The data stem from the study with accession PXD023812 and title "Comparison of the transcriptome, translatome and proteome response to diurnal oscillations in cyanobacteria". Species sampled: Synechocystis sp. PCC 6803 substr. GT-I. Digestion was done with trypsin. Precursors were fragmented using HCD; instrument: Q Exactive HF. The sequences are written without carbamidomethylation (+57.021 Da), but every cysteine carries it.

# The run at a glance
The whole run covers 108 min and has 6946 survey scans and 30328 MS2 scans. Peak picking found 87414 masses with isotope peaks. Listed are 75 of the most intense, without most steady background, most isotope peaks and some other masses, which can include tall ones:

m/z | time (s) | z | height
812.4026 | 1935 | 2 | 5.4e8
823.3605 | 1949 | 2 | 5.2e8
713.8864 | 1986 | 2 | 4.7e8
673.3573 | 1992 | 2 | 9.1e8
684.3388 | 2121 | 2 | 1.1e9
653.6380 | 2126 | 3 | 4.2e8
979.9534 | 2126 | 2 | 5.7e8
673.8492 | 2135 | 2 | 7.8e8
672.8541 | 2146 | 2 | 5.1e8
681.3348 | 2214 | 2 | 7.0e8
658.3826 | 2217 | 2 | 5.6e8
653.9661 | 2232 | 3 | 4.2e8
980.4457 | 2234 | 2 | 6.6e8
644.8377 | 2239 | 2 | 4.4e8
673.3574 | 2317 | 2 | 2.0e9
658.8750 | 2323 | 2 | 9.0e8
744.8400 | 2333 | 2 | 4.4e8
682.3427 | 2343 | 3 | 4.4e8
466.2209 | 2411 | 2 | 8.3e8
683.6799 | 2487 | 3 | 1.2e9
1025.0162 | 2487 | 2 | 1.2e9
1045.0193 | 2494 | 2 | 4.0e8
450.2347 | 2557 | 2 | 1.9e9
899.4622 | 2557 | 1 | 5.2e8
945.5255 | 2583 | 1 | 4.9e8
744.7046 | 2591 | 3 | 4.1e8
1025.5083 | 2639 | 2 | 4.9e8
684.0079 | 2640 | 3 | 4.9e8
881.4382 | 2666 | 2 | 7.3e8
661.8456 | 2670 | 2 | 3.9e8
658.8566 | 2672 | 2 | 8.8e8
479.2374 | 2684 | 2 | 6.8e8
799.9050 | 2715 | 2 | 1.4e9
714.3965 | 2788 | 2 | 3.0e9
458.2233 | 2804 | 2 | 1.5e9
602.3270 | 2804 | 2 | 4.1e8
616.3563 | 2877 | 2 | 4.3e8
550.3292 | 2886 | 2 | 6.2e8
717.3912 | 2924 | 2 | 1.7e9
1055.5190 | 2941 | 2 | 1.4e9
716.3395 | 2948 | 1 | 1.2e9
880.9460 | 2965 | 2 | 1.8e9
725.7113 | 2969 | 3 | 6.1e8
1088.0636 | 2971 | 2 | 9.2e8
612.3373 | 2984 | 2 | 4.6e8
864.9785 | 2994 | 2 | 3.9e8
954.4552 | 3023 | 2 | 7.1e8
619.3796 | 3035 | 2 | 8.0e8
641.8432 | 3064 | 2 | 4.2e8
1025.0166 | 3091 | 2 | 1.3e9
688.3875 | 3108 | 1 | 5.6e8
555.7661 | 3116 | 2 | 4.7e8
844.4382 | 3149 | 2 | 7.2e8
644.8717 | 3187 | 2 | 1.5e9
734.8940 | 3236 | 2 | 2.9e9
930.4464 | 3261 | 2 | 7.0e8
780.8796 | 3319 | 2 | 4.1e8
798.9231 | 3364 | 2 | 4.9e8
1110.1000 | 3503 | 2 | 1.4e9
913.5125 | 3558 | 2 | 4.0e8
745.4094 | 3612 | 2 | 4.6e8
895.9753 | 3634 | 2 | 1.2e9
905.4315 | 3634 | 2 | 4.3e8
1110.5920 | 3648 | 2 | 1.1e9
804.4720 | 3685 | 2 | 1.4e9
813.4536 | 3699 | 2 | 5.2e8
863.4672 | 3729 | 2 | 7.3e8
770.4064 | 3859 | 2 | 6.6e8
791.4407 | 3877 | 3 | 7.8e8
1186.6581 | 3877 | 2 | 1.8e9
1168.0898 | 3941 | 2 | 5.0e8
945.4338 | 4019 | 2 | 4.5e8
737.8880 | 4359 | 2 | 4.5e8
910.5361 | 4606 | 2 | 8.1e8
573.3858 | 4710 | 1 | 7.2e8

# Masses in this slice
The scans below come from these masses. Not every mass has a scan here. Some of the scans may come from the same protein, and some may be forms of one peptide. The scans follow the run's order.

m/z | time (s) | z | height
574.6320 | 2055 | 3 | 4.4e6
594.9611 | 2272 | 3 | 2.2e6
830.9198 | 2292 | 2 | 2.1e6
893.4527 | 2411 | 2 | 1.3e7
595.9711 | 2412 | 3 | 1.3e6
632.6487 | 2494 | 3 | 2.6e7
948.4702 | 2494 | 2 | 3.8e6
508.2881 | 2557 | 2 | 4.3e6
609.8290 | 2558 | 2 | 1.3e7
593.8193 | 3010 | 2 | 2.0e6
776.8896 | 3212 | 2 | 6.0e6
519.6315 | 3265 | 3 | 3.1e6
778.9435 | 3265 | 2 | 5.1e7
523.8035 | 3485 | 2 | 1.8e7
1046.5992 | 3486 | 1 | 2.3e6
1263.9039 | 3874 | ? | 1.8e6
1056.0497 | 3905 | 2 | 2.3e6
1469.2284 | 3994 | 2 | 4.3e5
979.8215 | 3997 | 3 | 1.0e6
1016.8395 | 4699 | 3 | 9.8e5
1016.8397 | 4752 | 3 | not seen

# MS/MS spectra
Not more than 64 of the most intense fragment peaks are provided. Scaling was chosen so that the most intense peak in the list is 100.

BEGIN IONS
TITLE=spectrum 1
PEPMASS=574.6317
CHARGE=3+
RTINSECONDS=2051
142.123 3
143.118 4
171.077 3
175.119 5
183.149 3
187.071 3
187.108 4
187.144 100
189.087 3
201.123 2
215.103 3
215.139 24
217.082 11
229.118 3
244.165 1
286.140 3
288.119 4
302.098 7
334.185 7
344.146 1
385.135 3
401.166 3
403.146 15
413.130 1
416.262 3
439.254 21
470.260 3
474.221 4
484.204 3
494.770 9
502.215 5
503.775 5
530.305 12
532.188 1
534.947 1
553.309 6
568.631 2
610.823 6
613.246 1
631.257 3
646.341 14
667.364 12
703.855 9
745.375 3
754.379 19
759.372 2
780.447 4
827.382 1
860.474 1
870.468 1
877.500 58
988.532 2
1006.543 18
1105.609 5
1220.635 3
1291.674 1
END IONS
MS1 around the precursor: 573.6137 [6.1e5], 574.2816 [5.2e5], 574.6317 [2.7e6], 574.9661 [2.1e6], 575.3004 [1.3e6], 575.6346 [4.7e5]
What each peak is:
175.119  y1+ +R
416.262  y3+ +QI
530.305  y4+ +N
667.364  y5+ +H
334.185  y5++
780.447  y6+ +L
877.500  y7+ +P
439.254  y7++
1006.543  y8+ +E
503.775  y8++
1105.609  y9+ +V
553.309  y9++
1220.635  y10+ +D
610.823  y10++
1291.674  y11+ +A
646.341  y11++
703.855  y12++ +D
754.379  y13++ +T
215.139  b2+ +TL
860.474  y7-NH3+
988.532  y8-H2O+
494.770  y8-H2O++
745.375  y13-H2O++
827.382  b8-H2O+
187.144  a2+
568.631  precursor-H2O+++
187.071  int(DA)
187.108  int(DV-CO)
189.087  int(TD-CO)
201.123  int(VE-CO)
215.103  int(DV)
217.082  int(TD)
229.118  int(VE)
286.140  int(ADV)
288.119  int(TDA)
302.098  int(DAD)
344.146  int(DVE)
401.166  int(DADV)
403.146  int(TDAD)
Peptide call: TLTDADVEPLHNQIR, probability 99%
From: Phenylalanine--tRNA ligase beta subunit (pheT, P74296)

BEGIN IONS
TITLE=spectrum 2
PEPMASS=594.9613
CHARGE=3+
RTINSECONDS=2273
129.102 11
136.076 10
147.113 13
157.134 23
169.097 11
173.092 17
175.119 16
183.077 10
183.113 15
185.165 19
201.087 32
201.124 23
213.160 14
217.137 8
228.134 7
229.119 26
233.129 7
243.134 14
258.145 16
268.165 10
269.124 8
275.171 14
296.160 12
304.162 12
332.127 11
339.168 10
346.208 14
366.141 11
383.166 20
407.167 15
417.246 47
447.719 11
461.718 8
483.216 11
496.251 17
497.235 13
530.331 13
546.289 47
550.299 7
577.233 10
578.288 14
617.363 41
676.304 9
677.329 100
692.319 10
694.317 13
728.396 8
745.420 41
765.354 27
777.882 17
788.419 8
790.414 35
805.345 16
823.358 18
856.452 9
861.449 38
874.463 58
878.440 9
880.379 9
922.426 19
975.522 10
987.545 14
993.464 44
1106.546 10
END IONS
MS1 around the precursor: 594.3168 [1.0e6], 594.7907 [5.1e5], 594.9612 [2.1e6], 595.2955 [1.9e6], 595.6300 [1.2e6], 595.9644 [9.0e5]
What each peak is:
147.113  y1+ +K
275.171  y2+ +Q
346.208  y3+ +A
417.246  y4+ +A
546.289  y5+ +E
677.329  y6+ +M
339.168  y6++
790.414  y7+ +I
861.449  y8+ +A
777.882  y15++
229.119  b2+ +LD
823.358  b8+
922.426  b9+ +V
461.718  b9++
993.464  b10+ +A
497.235  b10++
1106.546  b11+ +I
129.102  y1-H2O+
258.145  y2-NH3+
805.345  b8-H2O+
201.124  a2+
332.127  int(MEA)
407.167  int(DPGH)
Peptide call: LDPGHDSTVAIMEAAQK, probability 99%
From: Glutathione synthetase (gshB, P73493)
Further peaks fit a co-eluting peptide: EAIEQSILER/2 at m/z 594.32, with y1+ 175.119, b2+ 201.087, y2+ 304.162, y4+ 530.331, y5+ 617.363, y6+ 745.420, y7+ 874.463, y8+ 987.545

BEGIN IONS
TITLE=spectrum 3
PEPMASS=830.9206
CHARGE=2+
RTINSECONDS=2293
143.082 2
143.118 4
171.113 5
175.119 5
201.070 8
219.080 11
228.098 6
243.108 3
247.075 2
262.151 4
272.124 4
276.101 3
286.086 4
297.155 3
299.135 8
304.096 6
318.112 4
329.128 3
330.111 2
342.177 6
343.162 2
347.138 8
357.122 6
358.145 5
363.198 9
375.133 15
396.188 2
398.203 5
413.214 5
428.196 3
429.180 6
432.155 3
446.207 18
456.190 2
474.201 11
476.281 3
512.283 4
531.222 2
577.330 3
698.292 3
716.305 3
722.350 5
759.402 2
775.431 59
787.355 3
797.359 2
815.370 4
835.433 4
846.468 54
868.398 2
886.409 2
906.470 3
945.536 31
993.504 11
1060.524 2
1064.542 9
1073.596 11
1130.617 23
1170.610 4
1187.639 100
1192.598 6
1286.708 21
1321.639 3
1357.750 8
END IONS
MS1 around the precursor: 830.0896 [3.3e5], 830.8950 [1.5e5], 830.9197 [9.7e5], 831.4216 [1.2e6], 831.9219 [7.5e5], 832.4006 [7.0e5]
What each peak is:
175.119  y1+ +R
262.151  y2+ +S
363.198  y3+ +T
476.281  y4+ +I
577.330  y5+ +T
775.431  y7+ +PT
846.468  y8+ +A
945.536  y9+ +V
1073.596  y10+ +Q
1130.617  y11+ +G
1187.639  y12+ +G
1286.708  y13+ +V
1357.750  y14+ +A
304.096  b3+ +GN(deam)M
375.133  b4+ +A
474.201  b5+ +V
531.222  b6+ +G
716.305  b8+ +GQ
815.370  b9+ +V
886.409  b10+ +A
1170.610  y12-NH3+
286.086  b3-H2O+
357.122  b4-H2O+
456.190  b5-H2O+
698.292  b8-H2O+
797.359  b9-H2O+
868.398  b10-H2O+
276.101  a3+
347.138  a4+
446.207  a5+
143.118  int(AV-CO)
171.113  int(AV)
219.080  int(N(deam)M-CO)
243.108  int(GGQ)
247.075  int(N(deam)M)
318.112  int(N(deam)MA)
342.177  int(VGGQ)
Peptide call: GN(deam)MAVGGQVAPTTITSR, probability 95%
From: Glutathione synthetase (gshB, P73493)

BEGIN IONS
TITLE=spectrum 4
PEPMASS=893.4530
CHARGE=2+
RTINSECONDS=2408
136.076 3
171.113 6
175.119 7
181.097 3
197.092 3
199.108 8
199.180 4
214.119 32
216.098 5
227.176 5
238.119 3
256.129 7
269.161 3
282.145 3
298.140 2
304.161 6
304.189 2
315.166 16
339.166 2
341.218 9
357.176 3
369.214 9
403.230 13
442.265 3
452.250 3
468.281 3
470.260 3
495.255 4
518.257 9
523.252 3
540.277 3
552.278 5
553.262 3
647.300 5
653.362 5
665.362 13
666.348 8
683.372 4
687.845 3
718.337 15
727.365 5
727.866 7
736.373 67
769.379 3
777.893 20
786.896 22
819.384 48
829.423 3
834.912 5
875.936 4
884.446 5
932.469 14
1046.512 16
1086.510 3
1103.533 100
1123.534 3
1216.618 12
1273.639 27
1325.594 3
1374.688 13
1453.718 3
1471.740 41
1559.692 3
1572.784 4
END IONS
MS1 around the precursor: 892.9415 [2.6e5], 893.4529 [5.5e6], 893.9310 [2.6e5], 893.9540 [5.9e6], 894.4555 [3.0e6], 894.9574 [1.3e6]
What each peak is:
175.119  y1+ +R
304.161  y2+ +E
403.230  y3+ +V
518.257  y4+ +D
647.300  y5+ +E
718.337  y6+ +A
819.384  y7+ +T
932.469  y8+ +I
1046.512  y9+ +N
1103.533  y10+ +G
1216.618  y11+ +I
1273.639  y12+ +G
1374.688  y13+ +T
687.845  y13++
1471.740  y14+ +P
736.373  y14++
1572.784  y15+ +T
786.896  y15++
214.119  b2+ +VN
315.166  b3+ +T
683.372  b7+
1086.510  y10-NH3+
1453.718  y14-H2O+
727.365  y14-H2O++
727.866  y14-NH3++
777.893  y15-H2O++
834.912  y16-H2O++
197.092  b2-NH3+
298.140  b3-NH3+
495.255  b5-H2O+
553.262  b6-NH3+
665.362  b7-H2O+
666.348  b7-NH3+
884.446  precursor-H2O++
171.113  int(GI)
181.097  int(TP-H2O)
199.108  int(TP)
216.098  int(NT)
238.119  int(PTG-H2O)
256.129  int(PTG)
357.176  int(TPTG)
369.214  int(PTGI)
540.277  int(PTGIGN)
Peptide call: VNTPTGIGNITAEDVER, probability 99%
From: Phenylalanine--tRNA ligase beta subunit (pheT, P74296)

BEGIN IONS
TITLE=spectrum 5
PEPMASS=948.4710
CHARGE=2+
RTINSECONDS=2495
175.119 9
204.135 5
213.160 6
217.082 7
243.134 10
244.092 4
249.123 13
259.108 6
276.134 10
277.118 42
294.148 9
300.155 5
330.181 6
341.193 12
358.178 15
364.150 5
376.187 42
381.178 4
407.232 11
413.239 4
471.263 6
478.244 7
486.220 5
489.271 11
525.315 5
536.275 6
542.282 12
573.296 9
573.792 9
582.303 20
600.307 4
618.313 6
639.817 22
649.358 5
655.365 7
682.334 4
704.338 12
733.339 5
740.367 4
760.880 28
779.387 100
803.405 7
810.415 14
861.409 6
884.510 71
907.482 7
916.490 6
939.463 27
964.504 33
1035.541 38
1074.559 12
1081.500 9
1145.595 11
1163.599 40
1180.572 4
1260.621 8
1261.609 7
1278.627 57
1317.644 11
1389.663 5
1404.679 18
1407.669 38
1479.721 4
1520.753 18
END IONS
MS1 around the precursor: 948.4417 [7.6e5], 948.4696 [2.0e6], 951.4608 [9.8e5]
What each peak is:
175.119  y1+ +R
478.244  y4+ +TAM
682.334  y6+ +GF
779.387  y7+ +P
907.482  y8+ +K
964.504  y9+ +G
1035.541  y10+ +A
1163.599  y11+ +Q
582.303  y11++
1278.627  y12+ +N(deam)
639.817  y12++
1407.669  y13+ +E
704.338  y13++
1520.753  y14+ +L
760.880  y14++
810.415  y15++ +V
277.118  b2+ +EF
376.187  b3+ +V
489.271  b4+ +L
618.313  b5+ +E
733.339  b6+ +N(deam)
1145.595  y11-H2O+
573.296  y11-H2O++
573.792  y11-NH3++
1260.621  y12-H2O+
1261.609  y12-NH3+
1389.663  y13-H2O+
259.108  b2-H2O+
358.178  b3-H2O+
471.263  b4-H2O+
600.307  b5-H2O+
249.123  a2+
939.463  precursor-H2O++
213.160  int(VL)
243.134  int(LE)
244.092  int(N(deam)Q)
486.220  int(LEN(deam)Q)
Peptide call: EFVLEN(deam)QAGKPGFTAMR, probability 99%
From: Ketol-acid reductoisomerase (NADP(+)) (ilvC, P29107)

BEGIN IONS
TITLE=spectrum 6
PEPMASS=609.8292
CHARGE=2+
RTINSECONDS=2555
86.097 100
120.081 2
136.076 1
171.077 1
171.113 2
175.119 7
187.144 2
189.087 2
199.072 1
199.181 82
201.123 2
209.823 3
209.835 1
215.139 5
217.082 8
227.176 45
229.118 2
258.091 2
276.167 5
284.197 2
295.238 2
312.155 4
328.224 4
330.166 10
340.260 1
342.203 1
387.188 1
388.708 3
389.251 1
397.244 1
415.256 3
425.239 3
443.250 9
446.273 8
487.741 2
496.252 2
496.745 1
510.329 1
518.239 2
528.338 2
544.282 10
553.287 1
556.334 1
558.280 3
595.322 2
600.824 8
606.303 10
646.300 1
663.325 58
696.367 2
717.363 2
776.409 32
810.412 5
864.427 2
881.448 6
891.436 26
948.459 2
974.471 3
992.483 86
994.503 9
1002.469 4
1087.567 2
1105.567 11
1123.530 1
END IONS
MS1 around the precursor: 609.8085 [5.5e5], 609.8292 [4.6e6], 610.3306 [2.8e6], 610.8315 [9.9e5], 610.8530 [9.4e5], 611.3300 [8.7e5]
What each peak is:
175.119  y1+ +R
276.167  y2+ +T
389.251  y3+ +L
446.273  y4+ +G
606.303  y5+ +C
663.325  y6+ +G
776.409  y7+ +L
388.708  y7++
891.436  y8+ +D
992.483  y9+ +T
496.745  y9++
1105.567  y10+ +L
553.287  y10++
227.176  b2+ +IL
328.224  b3+ +T
443.250  b4+ +D
556.334  b5+ +L
646.300  y6-NH3+
974.471  y9-H2O+
487.741  y9-H2O++
544.282  y10-H2O++
425.239  b4-H2O+
199.181  a2+
415.256  a4+
528.338  a5+
600.824  precursor-H2O++
171.113  int(LG)
187.144  int(LT-CO)
189.087  int(TD-CO)
199.072  int(TD-H2O)
201.123  int(DL-CO)
215.139  int(LT)
217.082  int(TD)
229.118  int(DL)
312.155  int(LTD-H2O)
330.166  int(LTD)
387.188  int(TDLG)
86.097  immonium L/I
Peptide call: ILTDLGCGLTR, probability 99%
From: Phenylalanine--tRNA ligase beta subunit (pheT, P74296)

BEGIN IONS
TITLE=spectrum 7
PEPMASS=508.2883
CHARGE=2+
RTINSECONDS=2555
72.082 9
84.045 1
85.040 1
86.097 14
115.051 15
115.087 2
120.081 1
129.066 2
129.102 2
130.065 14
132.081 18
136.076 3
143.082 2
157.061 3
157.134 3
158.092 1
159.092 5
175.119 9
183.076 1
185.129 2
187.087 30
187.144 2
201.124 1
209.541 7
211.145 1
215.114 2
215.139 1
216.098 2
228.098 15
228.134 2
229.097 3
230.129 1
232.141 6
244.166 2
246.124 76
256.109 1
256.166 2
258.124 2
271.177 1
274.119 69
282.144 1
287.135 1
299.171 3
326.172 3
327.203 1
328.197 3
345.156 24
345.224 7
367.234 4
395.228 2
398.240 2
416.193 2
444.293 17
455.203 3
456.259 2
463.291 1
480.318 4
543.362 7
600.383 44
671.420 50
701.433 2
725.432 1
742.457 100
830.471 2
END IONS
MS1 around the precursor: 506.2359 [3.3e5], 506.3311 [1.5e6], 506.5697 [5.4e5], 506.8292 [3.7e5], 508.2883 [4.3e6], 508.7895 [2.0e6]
What each peak is:
175.119  y1+ +R
232.141  y2+ +G
345.224  y3+ +L
444.293  y4+ +V
543.362  y5+ +V
600.383  y6+ +G
671.420  y7+ +A
742.457  y8+ +A
274.119  b2+ +SW
345.156  b3+ +A
416.193  b4+ +A
158.092  y1-NH3+
215.114  y2-NH3+
328.197  y3-NH3+
725.432  y8-NH3+
456.259  y9-NH3++
256.109  b2-H2O+
455.203  b5-H2O+
246.124  a2+
115.087  int(AA-CO)
129.066  int(AG)
143.082  int(AA)
228.134  int(AGV)
230.129  int(WA-CO)
256.166  int(GVV)
258.124  int(WA)
299.171  int(AAGV)
327.203  int(AGVV)
72.082  immonium V
86.097  immonium L/I
159.092  immonium W
Peptide call: SWAAGVVLGR, probability 99%
From: Phenylalanine--tRNA ligase beta subunit (pheT, P74296)

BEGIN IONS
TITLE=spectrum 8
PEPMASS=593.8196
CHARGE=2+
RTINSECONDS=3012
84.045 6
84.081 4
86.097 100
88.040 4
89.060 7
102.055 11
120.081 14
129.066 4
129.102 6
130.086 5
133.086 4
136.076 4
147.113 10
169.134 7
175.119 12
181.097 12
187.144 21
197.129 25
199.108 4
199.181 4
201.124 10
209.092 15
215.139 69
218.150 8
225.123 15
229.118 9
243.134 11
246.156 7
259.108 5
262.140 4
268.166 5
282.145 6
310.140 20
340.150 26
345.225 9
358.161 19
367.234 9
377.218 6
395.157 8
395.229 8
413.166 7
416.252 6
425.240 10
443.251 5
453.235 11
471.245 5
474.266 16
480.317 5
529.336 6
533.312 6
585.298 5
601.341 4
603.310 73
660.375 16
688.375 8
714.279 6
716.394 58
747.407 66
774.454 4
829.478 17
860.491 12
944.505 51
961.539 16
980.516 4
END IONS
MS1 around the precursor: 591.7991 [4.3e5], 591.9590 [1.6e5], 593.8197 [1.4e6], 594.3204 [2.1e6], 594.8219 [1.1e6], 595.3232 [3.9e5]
What each peak is:
175.119  y1+ +R
246.156  y2+ +A
345.225  y3+ +V
474.266  y4+ +E
603.310  y5+ +E
716.394  y6+ +I
829.478  y7+ +L
944.505  y8+ +D
243.134  b2+ +EI
358.161  b3+ +D
471.245  b4+ +L
225.123  b2-H2O+
340.150  b3-H2O+
453.235  b4-H2O+
102.055  a1+
215.139  a2+
443.251  a4+
201.124  int(ID-CO)
229.118  int(ID)
84.045  immonium E-H2O
86.097  immonium L/I
88.040  immonium D
Peptide call: EIDLIEEVAR, probability 99%
From: Phenylalanine--tRNA ligase beta subunit (pheT, P74296)

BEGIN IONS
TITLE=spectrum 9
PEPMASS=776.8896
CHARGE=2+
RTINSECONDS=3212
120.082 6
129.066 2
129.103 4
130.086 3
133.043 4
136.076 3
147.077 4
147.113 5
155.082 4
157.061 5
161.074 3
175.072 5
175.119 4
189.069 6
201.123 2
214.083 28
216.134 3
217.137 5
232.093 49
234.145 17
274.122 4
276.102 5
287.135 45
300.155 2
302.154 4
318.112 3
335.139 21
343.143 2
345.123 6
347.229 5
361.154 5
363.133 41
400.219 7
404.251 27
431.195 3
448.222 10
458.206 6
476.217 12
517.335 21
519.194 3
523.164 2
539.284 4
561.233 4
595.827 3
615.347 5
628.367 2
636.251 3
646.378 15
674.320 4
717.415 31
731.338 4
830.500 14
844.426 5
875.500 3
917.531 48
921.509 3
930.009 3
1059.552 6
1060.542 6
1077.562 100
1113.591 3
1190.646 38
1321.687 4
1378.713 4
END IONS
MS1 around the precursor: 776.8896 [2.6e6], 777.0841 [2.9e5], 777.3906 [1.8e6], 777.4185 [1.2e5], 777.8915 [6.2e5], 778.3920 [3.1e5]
What each peak is:
147.113  y1+ +K
234.145  y2+ +S
347.229  y3+ +L
404.251  y4+ +G
517.335  y5+ +L
646.378  y6+ +E
717.415  y7+ +A
830.500  y8+ +L
917.531  y9+ +S
1077.562  y10+ +C
539.284  y10++
1190.646  y11+ +I
595.827  y11++
1321.687  y12+ +M
1378.713  y13+ +G
175.072  b2+ +SS
232.093  b3+ +G
363.133  b4+ +M
476.217  b5+ +I
636.251  b6+ +C
129.103  y1-H2O+
130.086  y1-NH3+
216.134  y2-H2O+
628.367  y6-H2O+
1059.552  y10-H2O+
1060.542  y10-NH3+
157.061  b2-H2O+
214.083  b3-H2O+
345.123  b4-H2O+
458.206  b5-H2O+
147.077  a2+
335.139  a4+
448.222  a5+
161.074  int(GM-CO)
189.069  int(GM)
201.123  int(SL)
274.122  int(IC)
276.102  int(SGM)
300.155  int(ELG)
302.154  int(GMI)
343.143  int(ICS-H2O)
361.154  int(ICS)
133.043  immonium C(cam)
Peptide call: SSGMICSLAELGLSK, probability 99%
From: Phenylalanine--tRNA ligase beta subunit (pheT, P74296)

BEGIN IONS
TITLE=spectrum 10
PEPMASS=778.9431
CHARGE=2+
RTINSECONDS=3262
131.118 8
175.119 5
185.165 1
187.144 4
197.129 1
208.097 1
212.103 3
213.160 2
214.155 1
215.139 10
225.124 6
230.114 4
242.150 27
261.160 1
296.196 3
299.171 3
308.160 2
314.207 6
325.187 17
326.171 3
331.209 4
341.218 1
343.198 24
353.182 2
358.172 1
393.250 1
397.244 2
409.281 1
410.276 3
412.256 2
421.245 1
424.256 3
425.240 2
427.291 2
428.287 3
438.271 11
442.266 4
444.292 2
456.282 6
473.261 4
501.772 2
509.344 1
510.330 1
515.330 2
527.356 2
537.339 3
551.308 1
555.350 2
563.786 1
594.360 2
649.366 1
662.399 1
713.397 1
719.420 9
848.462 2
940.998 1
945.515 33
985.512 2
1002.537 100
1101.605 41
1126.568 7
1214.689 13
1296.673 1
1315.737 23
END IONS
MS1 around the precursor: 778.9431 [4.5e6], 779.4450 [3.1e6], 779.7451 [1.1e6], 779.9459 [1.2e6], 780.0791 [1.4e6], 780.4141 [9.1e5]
What each peak is:
175.119  y1+ +R
331.209  y3+ +GV
444.292  y4+ +L
515.330  y5+ +A
662.399  y6+ +F
719.420  y7+ +G
848.462  y8+ +E
945.515  y9+ +P
473.261  y9++
1002.537  y10+ +G
501.772  y10++
1101.605  y11+ +V
551.308  y11++
1214.689  y12+ +L
1315.737  y13+ +T
242.150  b2+ +LQ
343.198  b3+ +T
456.282  b4+ +L
555.350  b5+ +V
985.512  y10-NH3+
649.366  y13-H2O++
713.397  y14-H2O++
225.124  b2-NH3+
325.187  b3-H2O+
326.171  b3-NH3+
438.271  b4-H2O+
537.339  b5-H2O+
594.360  b6-H2O+
214.155  a2+
428.287  a4+
527.356  a5+
185.165  int(LV-CO)
187.144  int(TL-CO)
197.129  int(TL-H2O)
212.103  int(QT-H2O)
213.160  int(LV)
215.139  int(TL)
230.114  int(QT)
296.196  int(TLV-H2O)
314.207  int(TLV)
341.218  int(ALGV)
442.266  int(QTLV)
Peptide call: LQTLVGPEGFALGVR, probability 99%
From: Phenylalanine--tRNA ligase beta subunit (pheT, P74296)

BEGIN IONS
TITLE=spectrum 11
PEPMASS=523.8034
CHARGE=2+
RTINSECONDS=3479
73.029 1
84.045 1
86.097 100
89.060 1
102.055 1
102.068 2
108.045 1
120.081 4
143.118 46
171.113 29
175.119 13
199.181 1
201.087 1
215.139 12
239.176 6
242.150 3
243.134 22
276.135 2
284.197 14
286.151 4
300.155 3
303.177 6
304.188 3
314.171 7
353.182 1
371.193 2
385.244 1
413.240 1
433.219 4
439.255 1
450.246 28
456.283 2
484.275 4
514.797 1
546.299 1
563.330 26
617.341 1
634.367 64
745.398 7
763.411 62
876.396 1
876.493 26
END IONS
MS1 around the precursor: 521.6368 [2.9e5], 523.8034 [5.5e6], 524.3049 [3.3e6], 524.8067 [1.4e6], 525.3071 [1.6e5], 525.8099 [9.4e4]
What each peak is:
175.119  y1+ +R
303.177  y2+ +Q
450.246  y3+ +F
563.330  y4+ +I
634.367  y5+ +A
763.411  y6+ +E
876.493  y7+ +L
171.113  b2+ +GL
284.197  b3+ +L
413.240  b4+ +E
484.275  b5+ +A
286.151  y2-NH3+
433.219  y3-NH3+
546.299  y4-NH3+
617.341  y5-NH3+
745.398  y6-H2O+
143.118  a2+
385.244  a4+
456.283  a5+
514.797  precursor-H2O++
201.087  int(EA)
215.139  int(LE-CO)
243.134  int(LE)
276.135  int(FQ)
314.171  int(LEA)
84.045  immonium E-H2O
86.097  immonium L/I
102.055  immonium E
120.081  immonium F
Peptide call: GLLEAIFQR, probability 99%
From: Phenylalanine--tRNA ligase beta subunit (pheT, P74296)

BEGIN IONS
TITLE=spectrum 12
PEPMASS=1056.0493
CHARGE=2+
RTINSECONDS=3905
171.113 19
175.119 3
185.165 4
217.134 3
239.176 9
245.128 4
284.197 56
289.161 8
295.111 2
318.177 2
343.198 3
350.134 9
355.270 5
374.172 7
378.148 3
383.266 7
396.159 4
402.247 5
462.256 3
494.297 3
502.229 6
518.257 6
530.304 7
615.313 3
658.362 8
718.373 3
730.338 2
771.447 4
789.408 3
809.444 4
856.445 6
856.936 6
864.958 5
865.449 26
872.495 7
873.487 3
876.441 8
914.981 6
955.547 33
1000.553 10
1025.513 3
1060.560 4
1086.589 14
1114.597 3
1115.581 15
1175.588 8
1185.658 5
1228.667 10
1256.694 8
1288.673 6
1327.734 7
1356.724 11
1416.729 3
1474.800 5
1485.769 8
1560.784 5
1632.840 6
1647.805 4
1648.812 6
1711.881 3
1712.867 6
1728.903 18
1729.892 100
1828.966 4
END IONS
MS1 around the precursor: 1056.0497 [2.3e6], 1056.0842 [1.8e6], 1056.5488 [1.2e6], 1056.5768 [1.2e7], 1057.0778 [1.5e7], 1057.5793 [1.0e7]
What each peak is:
462.256  y4+
955.547  y9+
1086.589  y10+ +M
1185.658  y11+ +V
1256.694  y12+ +A
1327.734  y13+ +A
1474.800  y14+ +F
295.111  b2+ +MY
396.159  b3+ +T
1025.513  b9+
378.148  b3-H2O+
Peptide call: MYTLQFAAVMPPTVVSLDK, probability 99%
From: Glutathione synthetase (gshB, P73493)
Further peaks fit a co-eluting peptide: GEYLSGSQLDALSATVAEGNK/2 at m/z 1055.52, with y3+ 318.177, b3+ 350.134, y5+ 518.257, y7+ 718.373, y8+ 789.408, y9+ 876.441, y11+ 1060.560, y12+ 1175.588, y13+ 1288.673, y14+ 1416.729, y16+ 1560.784

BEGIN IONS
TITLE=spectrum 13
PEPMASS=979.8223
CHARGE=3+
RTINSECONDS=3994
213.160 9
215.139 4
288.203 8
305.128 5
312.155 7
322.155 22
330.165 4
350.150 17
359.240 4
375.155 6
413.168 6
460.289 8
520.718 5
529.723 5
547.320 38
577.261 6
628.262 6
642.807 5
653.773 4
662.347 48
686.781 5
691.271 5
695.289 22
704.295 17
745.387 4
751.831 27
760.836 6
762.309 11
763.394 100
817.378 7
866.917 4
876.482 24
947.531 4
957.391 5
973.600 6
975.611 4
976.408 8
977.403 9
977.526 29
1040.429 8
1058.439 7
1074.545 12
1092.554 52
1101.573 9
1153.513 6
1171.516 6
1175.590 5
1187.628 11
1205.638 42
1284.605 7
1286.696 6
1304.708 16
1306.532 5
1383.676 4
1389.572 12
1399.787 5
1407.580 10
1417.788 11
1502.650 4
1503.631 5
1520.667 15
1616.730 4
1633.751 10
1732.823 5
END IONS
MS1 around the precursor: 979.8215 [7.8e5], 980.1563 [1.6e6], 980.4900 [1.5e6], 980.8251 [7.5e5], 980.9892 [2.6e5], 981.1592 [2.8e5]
What each peak is:
288.203  y2+ +LR
359.240  y3+ +A
460.289  y4+ +T
547.320  y5+ +S
662.347  y6+ +N(deam)
763.394  y7+ +T
876.482  y8+ +L
977.526  y9+ +T
1092.554  y10+ +D
1205.638  y11+ +L
1304.708  y12+ +V
1417.788  y13+ +L
350.150  b2+ +WY
691.271  b5+ +PDE
762.309  b6+ +A
977.403  b8+ +SQ
1306.532  b11+ +SNQ
1407.580  b12+ +T
1520.667  b13+ +L
1633.751  b14+ +L
1732.823  b15+ +V
745.387  y7-H2O+
1074.545  y10-H2O+
1187.628  y11-H2O+
1286.696  y12-H2O+
1399.787  y13-H2O+
1389.572  b12-H2O+
1502.650  b13-H2O+
1503.631  b13-NH3+
1616.730  b14-NH3+
322.155  a2+
213.160  int(LV)
215.139  int(TL)
312.155  int(LDT-H2O)
330.165  int(LDT)
413.168  int(PDEA)
628.262  int(PDEASQ)
Peptide call: WYPDEASQSNQTLLVLDTLTN(deam)STALR, probability 99%
From: Sll1390 protein (sll1390, P74145)

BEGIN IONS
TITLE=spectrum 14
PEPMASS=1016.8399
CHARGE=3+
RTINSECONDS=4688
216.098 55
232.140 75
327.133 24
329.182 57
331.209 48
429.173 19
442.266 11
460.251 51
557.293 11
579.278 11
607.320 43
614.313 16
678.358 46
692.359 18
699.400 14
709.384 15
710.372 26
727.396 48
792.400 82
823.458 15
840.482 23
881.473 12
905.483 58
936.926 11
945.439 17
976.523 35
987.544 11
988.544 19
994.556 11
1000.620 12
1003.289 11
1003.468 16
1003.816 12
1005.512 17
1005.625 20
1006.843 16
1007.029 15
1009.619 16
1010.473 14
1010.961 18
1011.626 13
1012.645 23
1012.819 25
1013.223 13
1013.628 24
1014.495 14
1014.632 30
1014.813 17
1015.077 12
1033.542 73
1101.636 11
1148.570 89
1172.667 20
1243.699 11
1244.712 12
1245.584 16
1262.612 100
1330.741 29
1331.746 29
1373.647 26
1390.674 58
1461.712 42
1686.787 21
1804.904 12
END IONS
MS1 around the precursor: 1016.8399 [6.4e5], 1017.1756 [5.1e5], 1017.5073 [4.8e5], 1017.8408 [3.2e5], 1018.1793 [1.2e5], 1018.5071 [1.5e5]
What each peak is:
232.140  y2+ +GR
331.209  y3+ +V
460.251  y4+ +E
607.320  y5+ +F
678.358  y6+ +A
792.400  y7+ +N
905.483  y8+ +L
976.523  y9+ +A
1033.542  y10+ +G
1148.570  y11+ +N(deam)
1262.612  y12+ +N
1390.674  y13+ +Q
1461.712  y14+ +A
945.439  y18++
216.098  b2+ +TN
329.182  b3+ +L
442.266  b4+ +L
557.293  b5+ +D
614.313  b6+ +G
727.396  b7+ +L
840.482  b8+ +I
1245.584  y12-NH3+
1373.647  y13-NH3+
1686.787  y16-NH3+
936.926  y18-NH3++
709.384  b7-H2O+
710.372  b7-NH3+
823.458  b8-NH3+
994.556  b10-H2O+
699.400  a7+
429.173  int(AN(deam)NQ)
Peptide call: TNLLDGLITAFAN(deam)NQAQNN(deam)GALNAFEVGR, probability 55%; alternatively TNLLDGLITAFANN(deam)QAQNN(deam)GALNAFEVGR, probability 35%
From: Phenylalanine--tRNA ligase beta subunit (pheT, P74296)

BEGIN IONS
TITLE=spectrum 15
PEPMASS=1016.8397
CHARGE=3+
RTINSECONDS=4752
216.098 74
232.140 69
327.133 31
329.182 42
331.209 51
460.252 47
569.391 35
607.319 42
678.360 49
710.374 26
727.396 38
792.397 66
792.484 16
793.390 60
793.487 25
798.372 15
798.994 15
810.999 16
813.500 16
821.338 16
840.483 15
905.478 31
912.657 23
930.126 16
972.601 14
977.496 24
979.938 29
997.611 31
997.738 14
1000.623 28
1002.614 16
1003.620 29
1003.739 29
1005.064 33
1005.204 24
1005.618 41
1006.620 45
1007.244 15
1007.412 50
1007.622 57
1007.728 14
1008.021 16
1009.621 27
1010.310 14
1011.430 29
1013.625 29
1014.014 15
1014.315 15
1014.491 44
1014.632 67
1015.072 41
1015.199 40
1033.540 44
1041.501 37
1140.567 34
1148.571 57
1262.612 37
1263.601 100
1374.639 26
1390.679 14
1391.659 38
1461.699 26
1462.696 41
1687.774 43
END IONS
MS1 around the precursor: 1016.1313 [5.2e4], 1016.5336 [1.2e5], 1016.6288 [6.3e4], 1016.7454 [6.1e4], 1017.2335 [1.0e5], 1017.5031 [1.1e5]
What each peak is:
232.140  y2+ +GR
331.209  y3+ +V
460.252  y4+ +E
607.319  y5+ +F
678.360  y6+ +A
792.397  y7+ +N
905.478  y8+ +L
1033.540  y10+ +GA
1148.571  y11+ +N(deam)
1263.601  y12+ +N(deam)
1391.659  y13+ +Q
1462.696  y14+ +A
216.098  b2+ +TN
329.182  b3+ +L
727.396  b7+
840.483  b8+ +I
1374.639  y13-NH3+
1687.774  y16-NH3+
710.374  b7-NH3+
Peptide call: TNLLDGLITAFANNQAQN(deam)N(deam)GALNAFEVGR, probability 75%; alternatively TNLLDGLITAFANNQAQ(deam)NN(deam)GALNAFEVGR, probability 10%; alternatively TNLLDGLITAFAN(deam)NQAQNN(deam)GALNAFEVGR, probability 5%; alternatively TNLLDGLITAFANN(deam)QAQNN(deam)GALNAFEVGR, probability 5%
From: Phenylalanine--tRNA ligase beta subunit (pheT, P74296)

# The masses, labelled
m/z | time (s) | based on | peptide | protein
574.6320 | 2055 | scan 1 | TLTDADVEPLHNQIR | pheT
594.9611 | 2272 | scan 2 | LDPGHDSTVAIMEAAQK | gshB
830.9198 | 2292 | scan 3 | GN(deam)MAVGGQVAPTTITSR | gshB
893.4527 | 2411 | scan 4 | VNTPTGIGNITAEDVER | pheT
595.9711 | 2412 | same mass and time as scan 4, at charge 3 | VNTPTGIGNITAEDVER | pheT
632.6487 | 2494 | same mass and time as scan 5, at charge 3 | EFVLEN(deam)QAGKPGFTAMR | ilvC
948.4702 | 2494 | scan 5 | EFVLEN(deam)QAGKPGFTAMR | ilvC
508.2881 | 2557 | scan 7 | SWAAGVVLGR | pheT
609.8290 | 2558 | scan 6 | ILTDLGCGLTR | pheT
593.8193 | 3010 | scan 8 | EIDLIEEVAR | pheT
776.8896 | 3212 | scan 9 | SSGMICSLAELGLSK | pheT
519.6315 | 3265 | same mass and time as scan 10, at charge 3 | LQTLVGPEGFALGVR | pheT
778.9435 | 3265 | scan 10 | LQTLVGPEGFALGVR | pheT
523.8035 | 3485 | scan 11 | GLLEAIFQR | pheT
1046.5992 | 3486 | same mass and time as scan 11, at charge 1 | GLLEAIFQR | pheT
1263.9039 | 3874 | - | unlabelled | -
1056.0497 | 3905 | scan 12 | MYTLQFAAVMPPTVVSLDK | gshB
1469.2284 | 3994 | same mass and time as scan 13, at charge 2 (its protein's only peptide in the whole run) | WYPDEASQSNQTLLVLDTLTN(deam)STALR | Sll1390 protein (P74145) (rests on one peptide)
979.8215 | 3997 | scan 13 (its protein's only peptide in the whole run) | WYPDEASQSNQTLLVLDTLTN(deam)STALR | Sll1390 protein (P74145) (rests on one peptide)
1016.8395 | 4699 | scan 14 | TNLLDGLITAFAN(deam)NQAQNN(deam)GALNAFEVGR (site uncertain) | pheT
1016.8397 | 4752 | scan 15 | TNLLDGLITAFANNQAQN(deam)N(deam)GALNAFEVGR (site uncertain) | pheT

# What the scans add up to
- Scans 1, 4, 6, 7, 8, 9, 10, 11, 14 and 15: 9 peptides of Phenylalanine--tRNA ligase beta subunit (pheT, P74296). These scans cover residues 40-49, 116-130, 272-286, 426-453, 477-486, 556-584, 629-637 and 783-797 of its 810 residues.
- Scans 2, 3 and 12: 3 peptides of Glutathione synthetase (gshB, P73493). These scans cover residues 13-29, 134-152 and 241-257 of its 320 residues.